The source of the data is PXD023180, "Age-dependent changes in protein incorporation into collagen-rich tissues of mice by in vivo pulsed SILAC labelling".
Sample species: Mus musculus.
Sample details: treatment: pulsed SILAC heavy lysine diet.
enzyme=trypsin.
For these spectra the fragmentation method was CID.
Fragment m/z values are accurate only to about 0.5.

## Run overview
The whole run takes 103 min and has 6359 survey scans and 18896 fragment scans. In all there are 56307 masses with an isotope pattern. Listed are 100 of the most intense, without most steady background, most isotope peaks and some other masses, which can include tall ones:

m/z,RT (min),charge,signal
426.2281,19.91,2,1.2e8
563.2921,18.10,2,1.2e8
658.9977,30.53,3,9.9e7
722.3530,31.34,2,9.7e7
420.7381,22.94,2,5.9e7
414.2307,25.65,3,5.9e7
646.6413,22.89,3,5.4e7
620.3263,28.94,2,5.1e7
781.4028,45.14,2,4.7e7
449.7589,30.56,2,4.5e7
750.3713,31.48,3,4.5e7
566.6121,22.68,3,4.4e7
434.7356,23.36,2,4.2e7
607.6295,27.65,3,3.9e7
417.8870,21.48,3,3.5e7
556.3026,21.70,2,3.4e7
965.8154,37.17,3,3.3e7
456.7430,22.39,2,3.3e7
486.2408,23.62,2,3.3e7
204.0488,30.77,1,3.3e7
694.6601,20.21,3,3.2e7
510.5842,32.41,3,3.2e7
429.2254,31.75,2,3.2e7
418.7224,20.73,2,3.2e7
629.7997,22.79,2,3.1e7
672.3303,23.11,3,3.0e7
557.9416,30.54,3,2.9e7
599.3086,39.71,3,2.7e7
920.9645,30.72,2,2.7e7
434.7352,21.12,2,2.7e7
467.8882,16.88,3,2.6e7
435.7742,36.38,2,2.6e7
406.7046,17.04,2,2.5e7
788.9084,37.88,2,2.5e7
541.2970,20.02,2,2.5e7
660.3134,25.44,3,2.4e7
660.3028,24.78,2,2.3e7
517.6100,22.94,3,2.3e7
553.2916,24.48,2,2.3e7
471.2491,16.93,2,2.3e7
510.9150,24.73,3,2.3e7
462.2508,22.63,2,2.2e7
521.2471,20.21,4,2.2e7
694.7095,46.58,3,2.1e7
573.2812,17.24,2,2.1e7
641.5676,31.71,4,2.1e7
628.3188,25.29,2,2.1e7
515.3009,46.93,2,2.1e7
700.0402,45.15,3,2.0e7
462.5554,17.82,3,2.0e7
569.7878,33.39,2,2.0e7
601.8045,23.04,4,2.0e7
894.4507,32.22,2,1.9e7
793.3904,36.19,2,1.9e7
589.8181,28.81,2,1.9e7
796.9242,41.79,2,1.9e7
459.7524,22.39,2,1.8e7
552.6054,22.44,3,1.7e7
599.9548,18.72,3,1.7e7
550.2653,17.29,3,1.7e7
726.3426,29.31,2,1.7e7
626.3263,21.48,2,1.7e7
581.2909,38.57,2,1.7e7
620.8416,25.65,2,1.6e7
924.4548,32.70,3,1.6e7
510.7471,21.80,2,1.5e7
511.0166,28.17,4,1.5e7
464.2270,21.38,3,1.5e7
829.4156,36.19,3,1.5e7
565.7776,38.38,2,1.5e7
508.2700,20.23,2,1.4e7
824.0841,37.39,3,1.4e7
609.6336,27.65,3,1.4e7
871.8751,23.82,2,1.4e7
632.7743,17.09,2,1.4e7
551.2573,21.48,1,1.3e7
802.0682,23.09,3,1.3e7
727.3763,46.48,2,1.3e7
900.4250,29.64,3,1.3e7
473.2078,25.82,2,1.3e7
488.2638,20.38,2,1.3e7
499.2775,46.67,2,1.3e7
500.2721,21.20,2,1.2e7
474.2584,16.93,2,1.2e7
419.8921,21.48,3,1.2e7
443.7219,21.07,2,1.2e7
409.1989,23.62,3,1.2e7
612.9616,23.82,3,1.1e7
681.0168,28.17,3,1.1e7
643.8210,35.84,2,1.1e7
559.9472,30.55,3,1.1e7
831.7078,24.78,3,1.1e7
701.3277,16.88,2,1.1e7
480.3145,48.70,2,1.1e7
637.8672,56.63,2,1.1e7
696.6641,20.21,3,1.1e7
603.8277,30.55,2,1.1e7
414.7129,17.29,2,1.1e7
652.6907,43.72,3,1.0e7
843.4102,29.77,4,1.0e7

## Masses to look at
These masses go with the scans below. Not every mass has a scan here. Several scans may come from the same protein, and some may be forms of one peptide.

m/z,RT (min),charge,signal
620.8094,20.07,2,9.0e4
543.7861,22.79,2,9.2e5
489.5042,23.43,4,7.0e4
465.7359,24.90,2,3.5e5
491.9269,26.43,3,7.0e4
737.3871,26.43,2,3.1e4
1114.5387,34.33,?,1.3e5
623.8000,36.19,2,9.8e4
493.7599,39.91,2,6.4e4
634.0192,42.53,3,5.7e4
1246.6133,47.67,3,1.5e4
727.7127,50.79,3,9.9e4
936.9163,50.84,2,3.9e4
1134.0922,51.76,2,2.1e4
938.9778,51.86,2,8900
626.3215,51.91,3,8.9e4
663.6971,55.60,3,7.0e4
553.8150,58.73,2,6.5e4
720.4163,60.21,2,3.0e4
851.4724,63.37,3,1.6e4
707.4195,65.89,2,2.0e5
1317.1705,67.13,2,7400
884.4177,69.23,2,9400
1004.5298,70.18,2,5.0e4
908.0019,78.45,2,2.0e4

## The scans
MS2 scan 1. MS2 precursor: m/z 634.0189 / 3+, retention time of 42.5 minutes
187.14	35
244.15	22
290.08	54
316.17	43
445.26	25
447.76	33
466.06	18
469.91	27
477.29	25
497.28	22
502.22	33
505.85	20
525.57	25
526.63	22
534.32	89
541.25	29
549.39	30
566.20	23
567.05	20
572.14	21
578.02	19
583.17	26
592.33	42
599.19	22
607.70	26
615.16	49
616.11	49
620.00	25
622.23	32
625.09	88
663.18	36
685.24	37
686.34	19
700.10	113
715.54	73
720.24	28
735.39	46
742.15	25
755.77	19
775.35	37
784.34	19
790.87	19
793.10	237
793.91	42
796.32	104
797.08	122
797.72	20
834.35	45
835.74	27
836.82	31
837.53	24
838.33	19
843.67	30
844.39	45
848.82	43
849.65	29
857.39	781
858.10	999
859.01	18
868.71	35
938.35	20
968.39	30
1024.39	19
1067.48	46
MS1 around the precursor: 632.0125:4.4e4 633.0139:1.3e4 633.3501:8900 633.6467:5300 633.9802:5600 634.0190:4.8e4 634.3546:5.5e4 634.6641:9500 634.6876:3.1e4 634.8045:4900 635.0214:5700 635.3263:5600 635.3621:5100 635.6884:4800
Explained peaks: 700.10 -> y13^2+, 793.10 -> y15^2+ +DA, 857.39 -> y16^2+ +E, 187.14 -> b2 +SV, 316.17 -> b3 +E, 502.22 -> b5 +DA, 844.39 -> b8 +QDV, 796.32 -> b15^2+
Rank 1: SVEDAQDVSLALTQK(+6)GVK(+6)
Match confidence: fairly confident
Alternatives: none found
From: Collagen alpha-3(VI) chain (Col6a3, E9PWQ3)

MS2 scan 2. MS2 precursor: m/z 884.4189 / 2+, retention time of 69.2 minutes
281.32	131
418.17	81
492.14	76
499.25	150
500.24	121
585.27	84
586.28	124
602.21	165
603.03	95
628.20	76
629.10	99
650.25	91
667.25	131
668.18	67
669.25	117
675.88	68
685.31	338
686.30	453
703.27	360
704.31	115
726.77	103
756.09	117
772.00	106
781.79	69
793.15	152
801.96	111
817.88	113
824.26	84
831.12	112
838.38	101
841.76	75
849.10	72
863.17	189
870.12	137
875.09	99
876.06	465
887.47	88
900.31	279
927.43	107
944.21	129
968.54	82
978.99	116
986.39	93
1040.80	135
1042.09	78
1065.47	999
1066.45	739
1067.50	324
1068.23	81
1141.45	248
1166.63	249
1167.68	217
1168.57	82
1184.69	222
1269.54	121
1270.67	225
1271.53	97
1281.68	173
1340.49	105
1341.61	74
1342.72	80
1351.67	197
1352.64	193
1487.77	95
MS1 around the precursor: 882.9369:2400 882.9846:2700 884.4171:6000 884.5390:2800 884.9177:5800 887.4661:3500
Explained peaks: 281.32 -> y2 +DF, 499.25 -> y4 +AF, 628.20 -> y5 +E, 824.26 -> y7 +PV, 968.54 -> y9 +SG, 1065.47 -> y10 +P, 1166.63 -> y11 +T, 1351.67 -> y13 +AN, 602.21 -> b6, 703.27 -> b7 +T, 887.47 -> b9 +PS, 1269.54 -> b13, 1340.49 -> b14 +A, 1487.77 -> b15 +F, 585.27 -> b6-NH3, 685.31 -> b7-H2O, 686.30 -> b7-NH3, 927.43 -> b10-NH3, 704.31 -> b7 isotope, 1066.45 -> y10 isotope, 1167.68 -> y11 isotope, 1341.61 -> b14 isotope, 1352.64 -> y13 isotope
Rank 1: VSVMANTPSGPVEAFDF
Match confidence: confident
Alternatives: none found
From: Collagen alpha-3(VI) chain (Col6a3, E9PWQ3)

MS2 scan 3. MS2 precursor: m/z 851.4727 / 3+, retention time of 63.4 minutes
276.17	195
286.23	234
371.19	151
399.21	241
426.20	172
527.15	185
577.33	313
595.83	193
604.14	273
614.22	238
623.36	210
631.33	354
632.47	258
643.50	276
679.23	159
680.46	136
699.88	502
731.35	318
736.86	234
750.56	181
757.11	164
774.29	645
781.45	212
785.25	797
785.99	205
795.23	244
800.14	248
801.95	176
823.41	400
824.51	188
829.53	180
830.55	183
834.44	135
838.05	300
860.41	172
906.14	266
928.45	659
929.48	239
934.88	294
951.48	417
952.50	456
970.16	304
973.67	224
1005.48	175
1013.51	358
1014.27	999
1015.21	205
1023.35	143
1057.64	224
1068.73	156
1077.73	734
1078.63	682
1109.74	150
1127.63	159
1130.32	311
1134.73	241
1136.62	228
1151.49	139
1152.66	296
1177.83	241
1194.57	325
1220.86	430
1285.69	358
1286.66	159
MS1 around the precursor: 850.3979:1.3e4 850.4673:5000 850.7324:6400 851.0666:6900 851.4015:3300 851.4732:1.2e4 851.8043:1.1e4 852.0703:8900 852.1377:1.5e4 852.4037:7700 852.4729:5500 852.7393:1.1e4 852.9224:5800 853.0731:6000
Explained peaks: 426.20 -> y4, 679.23 -> y7 +GPV, 823.41 -> y9 +GS, 951.48 -> y10 +Q, 1151.49 -> y12 +AE, 1285.69 -> y13 +K(+6), 643.50 -> y13^2+, 699.88 -> y14^2+ +L, 800.14 -> y16^2+ +SL, 906.14 -> y18^2+ +IV, 970.16 -> y19^2+ +Q, 1013.51 -> y20^2+ +S, 1077.73 -> y21^2+ +Q, 286.23 -> b3 +IGD, 399.21 -> b4 +L, 527.15 -> b5 +Q, 614.22 -> b6 +S, 736.86 -> b14^2+, 801.95 -> b15^2+ +E, 1068.73 -> y21-H2O^2+, 371.19 -> a4, 824.51 -> y9 isotope, 1286.66 -> y13 isotope
Rank 1: IGDLQSQIVSLLK(+6)AEQGSGPVSGEK(+6)
Match confidence: confident
Alternatives: none found
From: Collagen alpha-3(VI) chain (Col6a3, E9PWQ3)

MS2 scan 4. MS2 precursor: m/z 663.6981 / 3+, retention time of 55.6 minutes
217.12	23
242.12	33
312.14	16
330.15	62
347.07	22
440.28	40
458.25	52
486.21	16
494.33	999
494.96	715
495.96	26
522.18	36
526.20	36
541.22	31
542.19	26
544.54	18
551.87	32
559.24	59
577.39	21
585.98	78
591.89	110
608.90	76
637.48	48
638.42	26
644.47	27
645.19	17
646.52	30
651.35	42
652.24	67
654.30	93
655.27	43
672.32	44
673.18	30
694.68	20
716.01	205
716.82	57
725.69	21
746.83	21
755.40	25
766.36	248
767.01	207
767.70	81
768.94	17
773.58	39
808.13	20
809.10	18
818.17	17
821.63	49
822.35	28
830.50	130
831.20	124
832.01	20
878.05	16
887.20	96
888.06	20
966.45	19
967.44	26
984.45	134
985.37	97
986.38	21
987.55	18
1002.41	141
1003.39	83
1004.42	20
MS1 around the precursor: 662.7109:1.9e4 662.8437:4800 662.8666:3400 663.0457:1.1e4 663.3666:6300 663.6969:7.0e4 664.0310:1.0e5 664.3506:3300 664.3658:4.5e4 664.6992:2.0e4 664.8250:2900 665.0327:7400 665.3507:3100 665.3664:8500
Explained peaks: 522.18 -> y4, 987.55 -> y8, 494.33 -> y8^2+, 551.87 -> y9^2+ +D, 608.90 -> y10^2+ +N, 716.01 -> y12^2+ +IT, 766.36 -> y13^2+ +T, 830.50 -> y14^2+ +Q, 887.20 -> y15^2+ +L, 591.89 -> y15^3+, 217.12 -> b2 +TD, 330.15 -> b3 +L, 458.25 -> b4 +Q, 559.24 -> b5 +T, 672.32 -> b6 +I, 1002.41 -> b9 +TND, 654.30 -> b6-H2O, 755.40 -> b7-H2O, 984.45 -> b9-H2O, 985.37 -> b9-H2O isotope, 1003.39 -> b9 isotope
Rank 1: TDLQTITNDPRLVFTVR
Match confidence: confident
Alternatives: none found
From: Collagen alpha-3(VI) chain (Col6a3, E9PWQ3)

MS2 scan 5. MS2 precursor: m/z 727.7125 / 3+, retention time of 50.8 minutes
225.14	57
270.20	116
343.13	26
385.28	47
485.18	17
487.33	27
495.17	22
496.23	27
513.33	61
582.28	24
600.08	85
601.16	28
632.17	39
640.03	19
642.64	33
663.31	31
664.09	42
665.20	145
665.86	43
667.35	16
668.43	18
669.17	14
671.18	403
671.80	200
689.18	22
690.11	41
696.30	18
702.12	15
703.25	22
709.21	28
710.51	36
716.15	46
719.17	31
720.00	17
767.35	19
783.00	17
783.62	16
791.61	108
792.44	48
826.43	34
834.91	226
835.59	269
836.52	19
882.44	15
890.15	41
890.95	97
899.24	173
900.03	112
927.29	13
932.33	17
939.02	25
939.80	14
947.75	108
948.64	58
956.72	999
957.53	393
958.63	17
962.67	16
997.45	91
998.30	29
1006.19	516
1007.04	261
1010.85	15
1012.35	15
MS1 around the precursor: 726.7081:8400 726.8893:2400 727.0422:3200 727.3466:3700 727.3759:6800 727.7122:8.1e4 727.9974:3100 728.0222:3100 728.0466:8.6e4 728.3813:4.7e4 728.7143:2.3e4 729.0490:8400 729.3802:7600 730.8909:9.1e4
Explained peaks: 487.33 -> y4, 791.61 -> y13^2+, 834.91 -> y14^2+ +S, 899.24 -> y15^2+ +Q, 600.08 -> y15^3+, 956.72 -> y16^2+ +D, 1006.19 -> y17^2+ +V, 671.18 -> y17^3+, 270.20 -> b3 +GIV, 385.28 -> b4 +D, 513.33 -> b5 +Q, 890.15 -> y15-H2O^2+, 496.23 -> b5-NH3, 582.28 -> b6-H2O, 939.02 -> b17-H2O^2+, 665.20 -> y17-H2O^3+ or b12-H2O^2+, 947.75 -> y16-H2O^2+ or b17^2+
Rank 1: GIVDQSQQAYQEAFEISK(+6)K(+6)
Match confidence: confident
Alternatives: none found
From: 14-3-3 protein zeta/delta (Ywhaz, P63101)

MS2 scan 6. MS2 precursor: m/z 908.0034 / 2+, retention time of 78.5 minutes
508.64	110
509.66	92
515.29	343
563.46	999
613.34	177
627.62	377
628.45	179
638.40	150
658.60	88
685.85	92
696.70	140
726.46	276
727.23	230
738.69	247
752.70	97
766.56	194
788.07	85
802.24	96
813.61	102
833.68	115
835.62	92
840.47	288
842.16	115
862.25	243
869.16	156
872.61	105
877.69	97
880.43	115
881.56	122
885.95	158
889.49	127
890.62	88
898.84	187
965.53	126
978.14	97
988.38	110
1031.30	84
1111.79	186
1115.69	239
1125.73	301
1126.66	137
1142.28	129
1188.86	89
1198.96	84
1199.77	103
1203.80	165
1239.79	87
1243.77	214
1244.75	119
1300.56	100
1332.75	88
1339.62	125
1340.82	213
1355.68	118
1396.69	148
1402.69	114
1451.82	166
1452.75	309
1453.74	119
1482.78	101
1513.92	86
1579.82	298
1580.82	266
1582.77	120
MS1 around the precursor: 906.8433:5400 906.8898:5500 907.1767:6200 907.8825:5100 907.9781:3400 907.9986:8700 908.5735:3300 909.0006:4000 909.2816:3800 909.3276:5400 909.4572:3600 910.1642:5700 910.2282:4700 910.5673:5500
Explained peaks: 515.29 -> y5, 840.47 -> y8 +LVL, 1115.69 -> y10 +QF, 1243.77 -> y11 +Q, 1300.56 -> b11, 1396.69 -> b12-NH3, 898.84 -> precursor-H2O^2+, 1244.75 -> y11 isotope
Rank 1: IEDN(deam)VQQFLVLLVAGR
Match confidence: tentative
Alternatives: IEDNVQ(deam)QFLVLLVAGR (doubtful)
Same sequence; the site is what is uncertain.
From: Collagen alpha-3(VI) chain (Col6a3, E9PWQ3), if the peptide is right

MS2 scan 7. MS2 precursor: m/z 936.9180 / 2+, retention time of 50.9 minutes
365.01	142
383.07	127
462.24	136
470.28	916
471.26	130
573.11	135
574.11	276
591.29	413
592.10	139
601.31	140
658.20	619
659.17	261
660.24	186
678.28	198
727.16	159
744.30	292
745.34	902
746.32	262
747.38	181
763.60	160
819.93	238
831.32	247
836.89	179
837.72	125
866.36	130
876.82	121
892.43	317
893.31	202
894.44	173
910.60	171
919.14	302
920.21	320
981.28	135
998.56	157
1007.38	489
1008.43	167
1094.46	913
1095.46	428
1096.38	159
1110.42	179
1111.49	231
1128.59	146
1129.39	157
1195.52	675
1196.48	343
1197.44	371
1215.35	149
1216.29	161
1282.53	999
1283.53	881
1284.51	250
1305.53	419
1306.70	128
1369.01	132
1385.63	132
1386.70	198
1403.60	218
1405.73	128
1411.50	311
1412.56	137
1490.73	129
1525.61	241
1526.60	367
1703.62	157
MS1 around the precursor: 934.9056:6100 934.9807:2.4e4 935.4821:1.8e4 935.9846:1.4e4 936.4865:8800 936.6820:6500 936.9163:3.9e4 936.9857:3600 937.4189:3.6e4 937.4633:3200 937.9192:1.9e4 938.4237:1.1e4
Explained peaks: 383.07 -> y3 +ETK(+6), 470.28 -> y4 +S, 601.31 -> y5 +M, 658.20 -> y6 +G, 745.34 -> y7 +S, 892.43 -> y8 +F, 1007.38 -> y9 +D, 1094.46 -> y10 +S, 1195.52 -> y11 +T, 1282.53 -> y12 +S, 1411.50 -> y13 +E, 1525.61 -> y14 +N, 763.60 -> y14^2+, 836.89 -> y15^2+ +F, 462.24 -> b4, 591.29 -> b5 +E, 678.28 -> b6 +S, 866.36 -> b8 +TS, 981.28 -> b9 +D, 1128.59 -> b10 +F, 1403.60 -> b13 +SGM, 1490.73 -> b14 +S, 1110.42 -> b10-H2O, 1111.49 -> b10-NH3, 1197.44 -> b11-H2O, 1385.63 -> b13-H2O, 1703.62 -> b16-NH3, 471.26 -> y4 isotope, 592.10 -> b5 isotope, 659.17 -> y6 isotope, 746.32 -> y7 isotope, 893.31 -> y8 isotope, 1008.43 -> y9 isotope, 1095.46 -> y10 isotope, 1196.48 -> y11 isotope, 1283.53 -> y12 isotope, 1412.56 -> y13 isotope
Rank 1: SLFNESTSDFSGMSETK(+6)
Match confidence: confident
Alternatives: none found
From: Serpin B5 (Serpinb5, P70124)

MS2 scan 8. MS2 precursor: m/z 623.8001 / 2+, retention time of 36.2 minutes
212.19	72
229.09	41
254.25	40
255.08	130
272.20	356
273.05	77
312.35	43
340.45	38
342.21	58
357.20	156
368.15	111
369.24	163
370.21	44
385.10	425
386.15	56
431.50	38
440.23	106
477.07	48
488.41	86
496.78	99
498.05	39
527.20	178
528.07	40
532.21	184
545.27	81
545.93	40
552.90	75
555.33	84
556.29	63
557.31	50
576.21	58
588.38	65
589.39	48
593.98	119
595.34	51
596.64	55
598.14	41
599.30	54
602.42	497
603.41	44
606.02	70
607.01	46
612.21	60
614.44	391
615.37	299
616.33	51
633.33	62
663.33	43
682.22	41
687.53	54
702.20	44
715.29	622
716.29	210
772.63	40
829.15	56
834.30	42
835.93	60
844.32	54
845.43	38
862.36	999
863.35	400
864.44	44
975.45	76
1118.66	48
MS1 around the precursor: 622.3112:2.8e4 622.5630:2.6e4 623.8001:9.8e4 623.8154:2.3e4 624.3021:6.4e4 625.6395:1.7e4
Explained peaks: 369.24 -> y3 +GHR, 440.23 -> y4 +A, 527.20 -> y5 +S, 715.29 -> y7 +TS, 862.36 -> y8 +F, 975.45 -> y9 +L, 488.41 -> y9^2+, 545.27 -> y10^2+ +N, 272.20 -> b2 +(carb)-NN, 385.10 -> b3 +L, 532.21 -> b4 +F, 633.33 -> b5 +T, 844.32 -> y8-H2O, 368.15 -> b3-NH3, 702.20 -> b6-H2O, 357.20 -> a3, 255.08 -> b2-NH3 or y5-H2O^2+, 370.21 -> y3 isotope, 386.15 -> b3 isotope, 528.07 -> y5 isotope, 716.29 -> y7 isotope, 863.35 -> y8 isotope
Rank 1: (carb)-NNLFTSSAGHR
Match confidence: fairly confident
Alternatives: none found
From: Collagen alpha-3(VI) chain (Col6a3, E9PWQ3)

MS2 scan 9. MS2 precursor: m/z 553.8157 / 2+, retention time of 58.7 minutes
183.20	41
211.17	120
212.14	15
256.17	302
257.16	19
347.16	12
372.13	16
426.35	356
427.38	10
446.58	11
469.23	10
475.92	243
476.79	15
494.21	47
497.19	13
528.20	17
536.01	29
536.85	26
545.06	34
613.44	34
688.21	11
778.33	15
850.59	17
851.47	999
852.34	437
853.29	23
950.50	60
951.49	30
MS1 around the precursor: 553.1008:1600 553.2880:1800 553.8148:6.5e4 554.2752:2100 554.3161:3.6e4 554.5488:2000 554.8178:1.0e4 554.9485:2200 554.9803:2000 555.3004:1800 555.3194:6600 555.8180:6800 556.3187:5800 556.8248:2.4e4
Explained peaks: 347.16 -> y3 +Q(deam)AK, 494.21 -> y4 +F, 851.47 -> y7 +PFI, 426.35 -> y7^2+, 950.50 -> y8 +V, 475.92 -> y8^2+, 256.17 -> b3 +GVV, 613.44 -> b6 +PFI, 852.34 -> y7 isotope, 951.49 -> y8 isotope
Rank 1: GVVPFIFQ(deam)AK
Match confidence: leaning
Alternatives: none found
From: Collagen alpha-3(VI) chain (Col6a3, E9PWQ3), if the peptide is right

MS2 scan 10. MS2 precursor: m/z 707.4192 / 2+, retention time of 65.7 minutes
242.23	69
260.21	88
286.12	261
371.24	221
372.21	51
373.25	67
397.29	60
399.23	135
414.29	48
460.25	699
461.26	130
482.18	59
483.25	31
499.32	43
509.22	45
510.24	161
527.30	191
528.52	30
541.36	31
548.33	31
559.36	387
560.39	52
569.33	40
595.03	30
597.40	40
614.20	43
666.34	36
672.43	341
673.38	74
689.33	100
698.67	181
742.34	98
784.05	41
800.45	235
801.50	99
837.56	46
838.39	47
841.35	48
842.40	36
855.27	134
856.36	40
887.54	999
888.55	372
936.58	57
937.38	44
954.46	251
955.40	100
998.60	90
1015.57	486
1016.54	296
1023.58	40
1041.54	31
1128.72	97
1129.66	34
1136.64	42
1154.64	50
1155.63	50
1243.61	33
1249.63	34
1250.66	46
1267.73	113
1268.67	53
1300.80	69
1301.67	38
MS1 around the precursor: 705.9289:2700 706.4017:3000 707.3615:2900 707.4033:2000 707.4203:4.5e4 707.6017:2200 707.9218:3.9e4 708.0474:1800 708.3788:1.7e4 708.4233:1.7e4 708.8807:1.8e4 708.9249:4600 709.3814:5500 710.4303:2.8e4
Against scan 3, this peptide measures about 1138.57 Da lighter. Recurring here: scan 3's b3, b4, b5 and b6.
Explained peaks: 260.21 -> y2 +LK, 373.25 -> y3 +L, 460.25 -> y4 +S, 559.36 -> y5 +V, 672.43 -> y6 +I, 800.45 -> y7 +Q, 887.54 -> y8 +S, 1015.57 -> y9 +Q, 1128.72 -> y10 +L, 1243.61 -> y11 +D, 1300.80 -> y12 +G, 286.12 -> b3 +IGD, 399.23 -> b4 +L, 527.30 -> b5 +Q, 614.20 -> b6 +S, 742.34 -> b7 +Q, 954.46 -> b9 +IV, 1041.54 -> b10 +S, 1154.64 -> b11 +L, 1267.73 -> b12 +L, 242.23 -> y2-H2O, 541.36 -> y5-H2O, 998.60 -> y9-NH3, 509.22 -> b5-H2O, 510.24 -> b5-NH3, 597.40 -> b6-NH3, 837.56 -> b8-H2O, 838.39 -> b8-NH3, 936.58 -> b9-H2O, 1023.58 -> b10-H2O, 1136.64 -> b11-H2O, 1249.63 -> b12-H2O, 1250.66 -> b12-NH3, 371.24 -> a4, 698.67 -> precursor-H2O^2+, 461.26 -> y4 isotope, 560.39 -> y5 isotope, 673.38 -> y6 isotope, 801.50 -> y7 isotope, 888.55 -> y8 isotope, 955.40 -> b9 isotope, 1016.54 -> y9 isotope, 1129.66 -> y10 isotope, 1268.67 -> b12 isotope, 1301.67 -> y12 isotope
Rank 1: IGDLQSQIVSLLK
Match confidence: confident
Alternatives: none found
From: Collagen alpha-3(VI) chain (Col6a3, E9PWQ3)

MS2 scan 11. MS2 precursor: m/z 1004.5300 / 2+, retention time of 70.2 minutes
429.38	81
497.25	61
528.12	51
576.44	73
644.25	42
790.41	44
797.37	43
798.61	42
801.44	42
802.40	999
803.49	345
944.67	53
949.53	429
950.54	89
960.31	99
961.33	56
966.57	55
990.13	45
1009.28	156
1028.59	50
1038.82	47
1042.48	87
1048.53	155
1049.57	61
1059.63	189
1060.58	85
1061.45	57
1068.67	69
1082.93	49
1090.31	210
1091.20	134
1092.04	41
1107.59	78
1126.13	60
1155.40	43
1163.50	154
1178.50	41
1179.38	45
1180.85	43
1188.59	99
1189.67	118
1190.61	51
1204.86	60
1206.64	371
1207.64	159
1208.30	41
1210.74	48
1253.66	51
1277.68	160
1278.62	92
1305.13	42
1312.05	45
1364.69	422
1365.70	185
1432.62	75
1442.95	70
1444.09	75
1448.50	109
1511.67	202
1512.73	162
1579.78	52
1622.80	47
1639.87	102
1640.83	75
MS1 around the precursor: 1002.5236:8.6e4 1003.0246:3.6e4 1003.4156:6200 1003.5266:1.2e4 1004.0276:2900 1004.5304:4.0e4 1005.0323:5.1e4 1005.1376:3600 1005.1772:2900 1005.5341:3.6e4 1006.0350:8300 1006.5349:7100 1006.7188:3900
Explained peaks: 429.38 -> y3 +YLK(+6), 576.44 -> y4 +F, 802.40 -> y6 +PE, 949.53 -> y7 +F, 1048.53 -> y8 +V, 1163.50 -> y9 +D, 1277.68 -> y10 +N, 1364.69 -> y11 +S, 1511.67 -> y12 +F, 1639.87 -> y13 +Q, 497.25 -> b5, 644.25 -> b6 +F, 960.31 -> b9 +SND, 1059.63 -> b10 +V, 1206.64 -> b11 +F, 1432.62 -> b13 +PE, 1579.78 -> b14 +F, 1622.80 -> y13-NH3, 1042.48 -> b10-NH3, 1188.59 -> b11-H2O, 1189.67 -> b11-NH3, 803.49 -> y6 isotope, 950.54 -> y7 isotope, 961.33 -> b9 isotope, 1049.57 -> y8 isotope, 1060.58 -> b10 isotope, 1190.61 -> b11-NH3 isotope, 1207.64 -> b11 isotope, 1278.62 -> y10 isotope, 1365.70 -> y11 isotope, 1512.73 -> y12 isotope, 1640.83 -> y13 isotope
Rank 1: IGVVQFSNDVFPEFYLK(+6)
Match confidence: confident
Alternatives: none found
From: Collagen alpha-3(VI) chain (Col6a3, E9PWQ3)

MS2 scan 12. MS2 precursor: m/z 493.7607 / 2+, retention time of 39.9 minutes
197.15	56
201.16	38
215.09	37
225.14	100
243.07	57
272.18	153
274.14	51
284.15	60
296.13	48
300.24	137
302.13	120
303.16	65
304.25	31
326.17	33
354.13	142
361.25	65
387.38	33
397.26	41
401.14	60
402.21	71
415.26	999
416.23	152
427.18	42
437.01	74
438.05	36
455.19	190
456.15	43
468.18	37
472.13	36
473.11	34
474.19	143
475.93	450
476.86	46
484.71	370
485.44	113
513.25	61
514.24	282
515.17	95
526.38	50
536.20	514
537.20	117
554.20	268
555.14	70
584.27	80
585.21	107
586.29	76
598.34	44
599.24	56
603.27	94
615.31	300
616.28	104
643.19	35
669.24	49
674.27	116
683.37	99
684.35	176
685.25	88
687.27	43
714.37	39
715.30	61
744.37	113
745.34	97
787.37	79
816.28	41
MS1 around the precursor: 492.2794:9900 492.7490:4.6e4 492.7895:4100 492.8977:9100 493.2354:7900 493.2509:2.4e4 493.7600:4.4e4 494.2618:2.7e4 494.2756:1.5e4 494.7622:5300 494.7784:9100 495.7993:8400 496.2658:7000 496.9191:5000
Explained peaks: 300.24 -> y2 +FK(+6), 415.26 -> y3 +D, 514.24 -> y4 +V, 615.31 -> y5 +T, 744.37 -> y6 +E, 243.07 -> b2 +EL, 687.27 -> b6, 397.26 -> y3-H2O, 598.34 -> y5-NH3, 225.14 -> b2-H2O, 354.13 -> b3-H2O, 455.19 -> b4-H2O, 554.20 -> b5-H2O, 669.24 -> b6-H2O, 816.28 -> b7-H2O, 215.09 -> a2, 484.71 -> precursor-H2O^2+, 416.23 -> y3 isotope, 456.15 -> b4-H2O isotope, 515.17 -> y4 isotope, 555.14 -> b5-H2O isotope, 616.28 -> y5 isotope
Rank 1: ELETVDFK(+6)
Match confidence: confident
Alternatives: none found
From: Serpin B5 (Serpinb5, P70124)

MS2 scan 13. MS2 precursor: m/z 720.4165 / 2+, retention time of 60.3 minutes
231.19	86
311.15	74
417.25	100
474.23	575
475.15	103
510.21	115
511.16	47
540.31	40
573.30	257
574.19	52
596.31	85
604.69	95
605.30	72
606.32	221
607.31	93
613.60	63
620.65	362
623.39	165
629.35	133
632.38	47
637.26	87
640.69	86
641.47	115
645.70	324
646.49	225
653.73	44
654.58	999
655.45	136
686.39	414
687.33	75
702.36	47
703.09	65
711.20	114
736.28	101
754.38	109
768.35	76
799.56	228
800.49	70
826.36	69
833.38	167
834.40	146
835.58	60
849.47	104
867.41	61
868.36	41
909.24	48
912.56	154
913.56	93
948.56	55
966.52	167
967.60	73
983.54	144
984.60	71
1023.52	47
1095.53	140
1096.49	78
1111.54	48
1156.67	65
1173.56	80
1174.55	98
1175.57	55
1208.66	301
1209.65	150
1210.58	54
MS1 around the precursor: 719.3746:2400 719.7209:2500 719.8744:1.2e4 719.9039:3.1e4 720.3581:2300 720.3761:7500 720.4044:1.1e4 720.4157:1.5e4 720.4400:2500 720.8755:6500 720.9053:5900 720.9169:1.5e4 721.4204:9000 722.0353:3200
Explained peaks: 417.25 -> y3 +LER, 474.23 -> y4 +G, 573.30 -> y5 +V, 686.39 -> y6 +L, 799.56 -> y7 +I, 912.56 -> y8 +L, 983.54 -> y9 +A, 1111.54 -> y10 +Q, 620.65 -> y12^2+ +GA, 754.38 -> b8, 867.41 -> b9 +L, 966.52 -> b10 +V, 1023.52 -> b11 +G, 311.15 -> b4-H2O, 510.21 -> b6-H2O, 736.28 -> b8-H2O, 849.47 -> b9-H2O, 948.56 -> b10-H2O, 711.20 -> precursor-H2O^2+, 475.15 -> y4 isotope, 574.19 -> y5 isotope, 687.33 -> y6 isotope, 800.49 -> y7 isotope, 868.36 -> b9 isotope, 913.56 -> y8 isotope, 967.60 -> b10 isotope, 984.60 -> y9 isotope
Rank 1: Q(deam)AGAQALILVGLER
Match confidence: fairly confident
Alternatives: QAGAQ(deam)ALILVGLER (doubtful)
Same sequence; the site is what is uncertain.
From: Collagen alpha-3(VI) chain (Col6a3, E9PWQ3)

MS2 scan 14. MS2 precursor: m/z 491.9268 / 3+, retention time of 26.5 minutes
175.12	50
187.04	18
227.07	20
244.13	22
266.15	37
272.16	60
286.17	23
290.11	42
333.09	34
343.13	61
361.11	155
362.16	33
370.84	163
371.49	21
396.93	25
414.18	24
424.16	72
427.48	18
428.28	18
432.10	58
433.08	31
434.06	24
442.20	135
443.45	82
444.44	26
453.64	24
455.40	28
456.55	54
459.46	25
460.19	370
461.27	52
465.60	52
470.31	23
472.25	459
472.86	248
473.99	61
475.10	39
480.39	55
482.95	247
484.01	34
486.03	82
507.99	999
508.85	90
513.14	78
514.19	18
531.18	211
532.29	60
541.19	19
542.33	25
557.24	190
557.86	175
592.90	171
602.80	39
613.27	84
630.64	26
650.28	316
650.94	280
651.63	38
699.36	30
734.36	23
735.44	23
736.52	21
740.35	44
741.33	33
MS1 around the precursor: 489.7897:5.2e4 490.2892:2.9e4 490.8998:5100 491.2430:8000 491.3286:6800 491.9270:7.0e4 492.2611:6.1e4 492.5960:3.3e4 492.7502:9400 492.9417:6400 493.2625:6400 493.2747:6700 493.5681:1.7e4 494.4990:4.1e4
Explained peaks: 472.25 -> y9^2+, 507.99 -> y10^2+ +A, 557.24 -> y11^2+ +V, 592.90 -> y12^2+ +A, 290.11 -> b3 +SSD, 361.11 -> b4 +A, 460.19 -> b5 +V, 531.18 -> b6 +A, 613.27 -> y5-H2O, 442.20 -> b5-H2O, 650.28 -> b14^2+ or y13^2+, 486.03 -> precursor-H2O^3+, 362.16 -> b4 isotope, 461.27 -> b5 isotope, 532.29 -> b6 isotope
Rank 1: SSDAVAGPASSLKQR
Match confidence: confident
Alternatives: none found
From: Collagen alpha-3(VI) chain (Col6a3, E9PWQ3)

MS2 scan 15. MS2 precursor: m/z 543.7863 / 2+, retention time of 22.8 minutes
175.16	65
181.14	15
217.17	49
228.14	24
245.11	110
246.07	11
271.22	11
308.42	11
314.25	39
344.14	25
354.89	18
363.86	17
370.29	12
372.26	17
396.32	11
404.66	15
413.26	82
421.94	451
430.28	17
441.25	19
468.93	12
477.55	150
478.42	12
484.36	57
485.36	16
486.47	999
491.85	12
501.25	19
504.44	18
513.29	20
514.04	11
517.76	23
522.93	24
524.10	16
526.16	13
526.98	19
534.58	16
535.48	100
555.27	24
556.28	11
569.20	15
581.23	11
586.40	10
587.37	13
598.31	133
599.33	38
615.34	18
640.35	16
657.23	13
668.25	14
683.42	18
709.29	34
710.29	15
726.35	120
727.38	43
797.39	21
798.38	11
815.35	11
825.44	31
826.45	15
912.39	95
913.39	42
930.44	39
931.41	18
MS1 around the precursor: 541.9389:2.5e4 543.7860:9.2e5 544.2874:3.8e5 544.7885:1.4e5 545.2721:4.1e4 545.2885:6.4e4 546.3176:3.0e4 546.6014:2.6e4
Explained peaks: 175.16 -> y1 +R, 421.94 -> y7^2+, 486.47 -> y8^2+ +E, 245.11 -> b2 +DE, 344.14 -> b3 +V, 912.39 -> b8, 314.25 -> y2-NH3, 413.26 -> y3-NH3, 484.36 -> y4-NH3, 598.31 -> y5-NH3, 726.35 -> y6-NH3, 825.44 -> y7-NH3, 477.55 -> y8-H2O^2+, 217.17 -> a2, 485.36 -> y4-NH3 isotope, 599.33 -> y5-NH3 isotope, 727.38 -> y6-NH3 isotope, 826.45 -> y7-NH3 isotope, 913.39 -> b8 isotope
Rank 1: DEVQNAVRR
Match confidence: confident
Alternatives: none found
From: Collagen alpha-3(VI) chain (Col6a3, E9PWQ3)

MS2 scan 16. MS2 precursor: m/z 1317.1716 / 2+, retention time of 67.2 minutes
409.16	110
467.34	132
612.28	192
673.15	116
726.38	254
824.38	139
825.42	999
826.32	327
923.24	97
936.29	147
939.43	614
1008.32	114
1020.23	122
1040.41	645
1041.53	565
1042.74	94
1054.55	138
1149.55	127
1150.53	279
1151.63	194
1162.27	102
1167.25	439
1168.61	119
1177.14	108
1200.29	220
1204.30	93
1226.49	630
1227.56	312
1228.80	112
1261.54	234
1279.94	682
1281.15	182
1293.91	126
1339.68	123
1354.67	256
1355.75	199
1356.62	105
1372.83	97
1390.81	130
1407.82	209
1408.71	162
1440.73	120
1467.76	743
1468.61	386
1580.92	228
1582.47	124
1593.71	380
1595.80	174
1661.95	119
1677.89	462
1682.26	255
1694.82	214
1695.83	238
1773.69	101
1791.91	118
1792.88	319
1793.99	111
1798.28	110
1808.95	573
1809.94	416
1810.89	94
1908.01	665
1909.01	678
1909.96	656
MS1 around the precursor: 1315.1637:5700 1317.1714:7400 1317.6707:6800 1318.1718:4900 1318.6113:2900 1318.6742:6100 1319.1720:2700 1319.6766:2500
Explained peaks: 409.16 -> y4, 825.42 -> y8, 939.43 -> y9 +N, 1040.41 -> y10 +T, 1226.49 -> y11 +W, 1354.67 -> y12 +Q, 1467.76 -> y13 +L, 1580.92 -> y14 +L, 1810.89 -> y16 +ET, 1908.01 -> y17 +P, 612.28 -> b5, 726.38 -> b6 +N, 1407.82 -> b12, 1593.71 -> b13 +W, 1694.82 -> b14 +T, 1808.95 -> b15 +N, 1149.55 -> b10-NH3, 1390.81 -> b12-NH3, 1677.89 -> b14-NH3, 1791.91 -> b15-NH3, 826.32 -> y8 isotope, 1227.56 -> y11 isotope, 1355.75 -> y12 isotope, 1408.71 -> b12 isotope, 1468.61 -> y13 isotope, 1695.83 -> b14 isotope, 1809.94 -> b15 isotope, 1909.01 -> y17 isotope
Rank 1: IEQQLNPETLLQWTNPSTMANAK(+6)
Match confidence: confident
Alternatives: none found
From: Serpin B5 (Serpinb5, P70124)

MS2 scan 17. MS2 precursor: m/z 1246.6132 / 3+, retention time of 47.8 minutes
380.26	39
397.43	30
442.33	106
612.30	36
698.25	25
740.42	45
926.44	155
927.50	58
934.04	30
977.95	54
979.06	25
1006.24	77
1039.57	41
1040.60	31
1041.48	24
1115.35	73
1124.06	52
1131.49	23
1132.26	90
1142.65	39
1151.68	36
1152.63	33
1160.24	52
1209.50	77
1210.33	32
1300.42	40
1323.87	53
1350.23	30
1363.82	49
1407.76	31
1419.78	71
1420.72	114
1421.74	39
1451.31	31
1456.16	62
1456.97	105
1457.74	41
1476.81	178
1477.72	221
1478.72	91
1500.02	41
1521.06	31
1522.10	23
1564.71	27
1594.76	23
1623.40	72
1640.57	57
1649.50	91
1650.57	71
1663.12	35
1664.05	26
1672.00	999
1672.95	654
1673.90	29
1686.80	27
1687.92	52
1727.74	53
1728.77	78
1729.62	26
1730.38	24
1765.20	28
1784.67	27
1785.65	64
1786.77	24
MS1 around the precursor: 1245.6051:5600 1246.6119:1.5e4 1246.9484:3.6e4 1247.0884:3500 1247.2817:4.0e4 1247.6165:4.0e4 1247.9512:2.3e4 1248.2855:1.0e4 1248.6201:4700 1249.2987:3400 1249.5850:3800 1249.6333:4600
Explained peaks: 442.33 -> y4, 612.30 -> y6 +GI, 740.42 -> y7 +Q, 926.44 -> y9 +GE, 1039.57 -> y10 +I, 1419.78 -> y14, 1476.81 -> y15 +G, 1686.80 -> y17 +PI, 1006.24 -> y21^2+, 1456.16 -> y30^2+, 1521.06 -> y31^2+ +E, 698.25 -> b8, 1727.74 -> b18, 1784.67 -> b19 +G, 1131.49 -> b24^2+, 1160.24 -> b25^2+ +G, 1350.23 -> b29^2+, 1500.02 -> b32^2+ +IGE, 380.26 -> b5-NH3, 927.50 -> y9 isotope, 1040.60 -> y10 isotope
Rank 1: GGPGQPGFEGEQGTRGSQGPP(ox)GPIGPP(ox)GLIGEQGIP(ox)GPR
Match confidence: doubtful
Alternatives: none found
From: Collagen alpha-3(VI) chain (Col6a3, E9PWQ3), if the peptide is right

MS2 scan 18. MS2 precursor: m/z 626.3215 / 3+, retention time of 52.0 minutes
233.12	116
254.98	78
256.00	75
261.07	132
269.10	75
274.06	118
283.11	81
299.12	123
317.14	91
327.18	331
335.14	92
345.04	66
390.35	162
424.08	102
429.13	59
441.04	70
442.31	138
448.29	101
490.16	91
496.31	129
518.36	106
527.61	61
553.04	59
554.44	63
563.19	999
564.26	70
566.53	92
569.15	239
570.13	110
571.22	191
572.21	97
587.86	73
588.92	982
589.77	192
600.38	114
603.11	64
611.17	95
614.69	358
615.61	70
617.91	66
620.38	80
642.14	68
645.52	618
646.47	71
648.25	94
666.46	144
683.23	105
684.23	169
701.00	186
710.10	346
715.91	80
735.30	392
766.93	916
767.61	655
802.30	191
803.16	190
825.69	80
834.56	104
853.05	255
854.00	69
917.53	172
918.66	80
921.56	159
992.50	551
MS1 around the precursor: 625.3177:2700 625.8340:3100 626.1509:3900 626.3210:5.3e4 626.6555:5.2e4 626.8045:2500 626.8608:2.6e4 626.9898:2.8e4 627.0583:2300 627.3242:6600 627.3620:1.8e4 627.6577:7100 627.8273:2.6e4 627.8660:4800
Explained peaks: 390.35 -> y6^2+, 496.31 -> y8^2+ +VL, 588.92 -> y10^2+ +GQ, 645.52 -> y11^2+ +I, 710.10 -> y12^2+ +E, 766.93 -> y13^2+ +N, 802.30 -> y14^2+ +A, 853.05 -> y15^2+ +T, 569.15 -> y15^3+, 274.06 -> b3 +GDT, 345.04 -> b4 +A, 327.18 -> b4-H2O, 441.04 -> b5-H2O, 571.22 -> b6-NH3, 684.23 -> b7-NH3, 317.14 -> a4, 620.38 -> precursor-H2O^3+
Rank 1: GDTANEIGQVLHFENVK(+6)
Match confidence: confident
Alternatives: none found
From: Serpin B5 (Serpinb5, P70124)

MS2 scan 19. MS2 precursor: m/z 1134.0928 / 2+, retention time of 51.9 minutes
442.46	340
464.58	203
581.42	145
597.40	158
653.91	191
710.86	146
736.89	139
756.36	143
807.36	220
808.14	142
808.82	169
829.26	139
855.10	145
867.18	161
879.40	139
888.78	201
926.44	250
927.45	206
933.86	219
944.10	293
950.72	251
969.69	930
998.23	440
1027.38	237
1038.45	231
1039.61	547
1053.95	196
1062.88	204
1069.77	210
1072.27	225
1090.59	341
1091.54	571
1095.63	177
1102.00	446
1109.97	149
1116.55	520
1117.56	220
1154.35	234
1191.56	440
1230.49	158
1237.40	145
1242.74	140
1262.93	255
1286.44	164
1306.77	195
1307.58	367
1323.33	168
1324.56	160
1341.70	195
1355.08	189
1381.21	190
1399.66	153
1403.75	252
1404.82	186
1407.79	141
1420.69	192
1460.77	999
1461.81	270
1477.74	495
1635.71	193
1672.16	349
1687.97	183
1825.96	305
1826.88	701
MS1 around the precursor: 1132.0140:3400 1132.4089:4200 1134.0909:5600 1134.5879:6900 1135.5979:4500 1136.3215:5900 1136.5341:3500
Explained peaks: 926.44 -> y9, 1039.61 -> y10 +I, 1306.77 -> y13 +PGL, 653.91 -> y13^2+, 1403.75 -> y14 +P, 1460.77 -> y15 +G, 969.69 -> y20^2+, 998.23 -> y21^2+ +G, 597.40 -> b7, 807.36 -> b9 +PI, 1341.70 -> b15, 1825.96 -> b20, 1404.82 -> y14 isotope, 1461.81 -> y15 isotope
Rank 1: GSQGPP(ox)GPIGPPGLIGEQGIP(ox)GPR
Match confidence: doubtful
Alternatives: none found
From: Collagen alpha-3(VI) chain (Col6a3, E9PWQ3), if the peptide is right

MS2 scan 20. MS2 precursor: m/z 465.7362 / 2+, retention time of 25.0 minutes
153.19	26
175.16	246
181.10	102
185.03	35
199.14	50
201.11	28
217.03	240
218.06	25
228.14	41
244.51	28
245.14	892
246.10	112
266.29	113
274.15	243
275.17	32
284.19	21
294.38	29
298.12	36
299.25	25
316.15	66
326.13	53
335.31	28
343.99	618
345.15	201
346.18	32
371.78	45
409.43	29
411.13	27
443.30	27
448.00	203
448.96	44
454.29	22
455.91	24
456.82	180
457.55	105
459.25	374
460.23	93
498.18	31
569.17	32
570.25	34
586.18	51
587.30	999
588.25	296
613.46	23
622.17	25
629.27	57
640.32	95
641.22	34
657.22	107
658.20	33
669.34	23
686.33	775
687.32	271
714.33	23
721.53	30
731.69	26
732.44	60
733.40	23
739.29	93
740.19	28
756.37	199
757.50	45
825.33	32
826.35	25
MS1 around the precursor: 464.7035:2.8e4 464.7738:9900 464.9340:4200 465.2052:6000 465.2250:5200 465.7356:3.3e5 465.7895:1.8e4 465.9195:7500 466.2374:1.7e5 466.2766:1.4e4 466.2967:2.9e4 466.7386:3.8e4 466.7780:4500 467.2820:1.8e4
Against scan 15, the neutral mass is about 156.10 Da lighter. Recurring here: that scan's b2 and y1. Shifted by that mass: that scan's b8 to 756.37 (b7 here).
Explained peaks: 175.16 -> y1 +R, 274.15 -> y2 +V, 345.15 -> y3 +A, 459.25 -> y4 +N, 587.30 -> y5 +Q, 686.33 -> y6 +V, 245.14 -> b2 +DE, 586.18 -> b5 +VQN, 657.22 -> b6 +A, 756.37 -> b7 +V, 570.25 -> y5-NH3, 669.34 -> y6-NH3, 326.13 -> b3-H2O, 569.17 -> b5-NH3, 640.32 -> b6-NH3, 739.29 -> b7-NH3, 217.03 -> a2, 316.15 -> a3, 629.27 -> a6, 343.99 -> b3 or y6^2+, 456.82 -> precursor-H2O^2+, 460.23 -> y4 isotope, 588.25 -> y5 isotope, 641.22 -> b6-NH3 isotope, 658.20 -> b6 isotope, 687.32 -> y6 isotope, 740.19 -> b7-NH3 isotope, 757.50 -> b7 isotope
Rank 1: DEVQNAVR
Match confidence: confident
Alternatives: none found
From: Collagen alpha-3(VI) chain (Col6a3, E9PWQ3)

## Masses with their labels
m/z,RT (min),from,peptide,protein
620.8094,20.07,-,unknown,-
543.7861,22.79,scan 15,DEVQNAVRR,Col6a3
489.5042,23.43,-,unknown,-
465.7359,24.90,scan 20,DEVQNAVR,Col6a3
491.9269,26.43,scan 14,SSDAVAGPASSLKQR,Col6a3
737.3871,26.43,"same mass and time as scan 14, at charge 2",SSDAVAGPASSLKQR,Col6a3
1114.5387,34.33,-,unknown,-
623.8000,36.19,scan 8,(carb)-NNLFTSSAGHR,Col6a3
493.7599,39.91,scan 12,ELETVDFK(+6),Serpinb5
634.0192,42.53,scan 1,SVEDAQDVSLALTQK(+6)GVK(+6),Col6a3
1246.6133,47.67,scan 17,GGPGQPGFEGEQGTRGSQGPP(ox)GPIGPP(ox)GLIGEQGIP(ox)GPR (only a guess),"Col6a3, if the peptide is right"
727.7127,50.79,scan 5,GIVDQSQQAYQEAFEISK(+6)K(+6),Ywhaz
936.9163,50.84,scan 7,SLFNESTSDFSGMSETK(+6),Serpinb5
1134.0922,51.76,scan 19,GSQGPP(ox)GPIGPPGLIGEQGIP(ox)GPR (only a guess),"Col6a3, if the peptide is right"
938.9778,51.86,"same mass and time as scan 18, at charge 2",GDTANEIGQVLHFENVK(+6),Serpinb5
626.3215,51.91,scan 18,GDTANEIGQVLHFENVK(+6),Serpinb5
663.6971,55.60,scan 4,TDLQTITNDPRLVFTVR,Col6a3
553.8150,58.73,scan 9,GVVPFIFQ(deam)AK (uncertain),"Col6a3, if the peptide is right"
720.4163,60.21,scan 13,Q(deam)AGAQALILVGLER (site uncertain),Col6a3
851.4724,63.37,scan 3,IGDLQSQIVSLLK(+6)AEQGSGPVSGEK(+6),Col6a3
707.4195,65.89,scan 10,IGDLQSQIVSLLK,Col6a3
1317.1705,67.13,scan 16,IEQQLNPETLLQWTNPSTMANAK(+6),Serpinb5
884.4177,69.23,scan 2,VSVMANTPSGPVEAFDF,Col6a3
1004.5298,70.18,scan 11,IGVVQFSNDVFPEFYLK(+6),Col6a3
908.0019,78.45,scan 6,IEDN(deam)VQQFLVLLVAGR (only a guess),"Col6a3, if the peptide is right"

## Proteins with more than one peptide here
- Scans 1, 2, 3, 4, 8, 10, 11, 13, 14, 15 and 20: 11 peptides of Collagen alpha-3(VI) chain (Col6a3, E9PWQ3). These scans cover residues 533-543, 951-965, 1001-1025, 1290-1298, 1472-1488, 1578-1594, 1752-1769, 1884-1900 and 1968-1981 of its 3284 residues. Scans 6, 9, 17 and 19 may belong here too.
- Scans 7, 12, 16 and 18: 4 peptides of Serpin B5 (Serpinb5, P70124). These scans cover residues 48-64, 115-122, 246-268 and 295-311 of its 375 residues.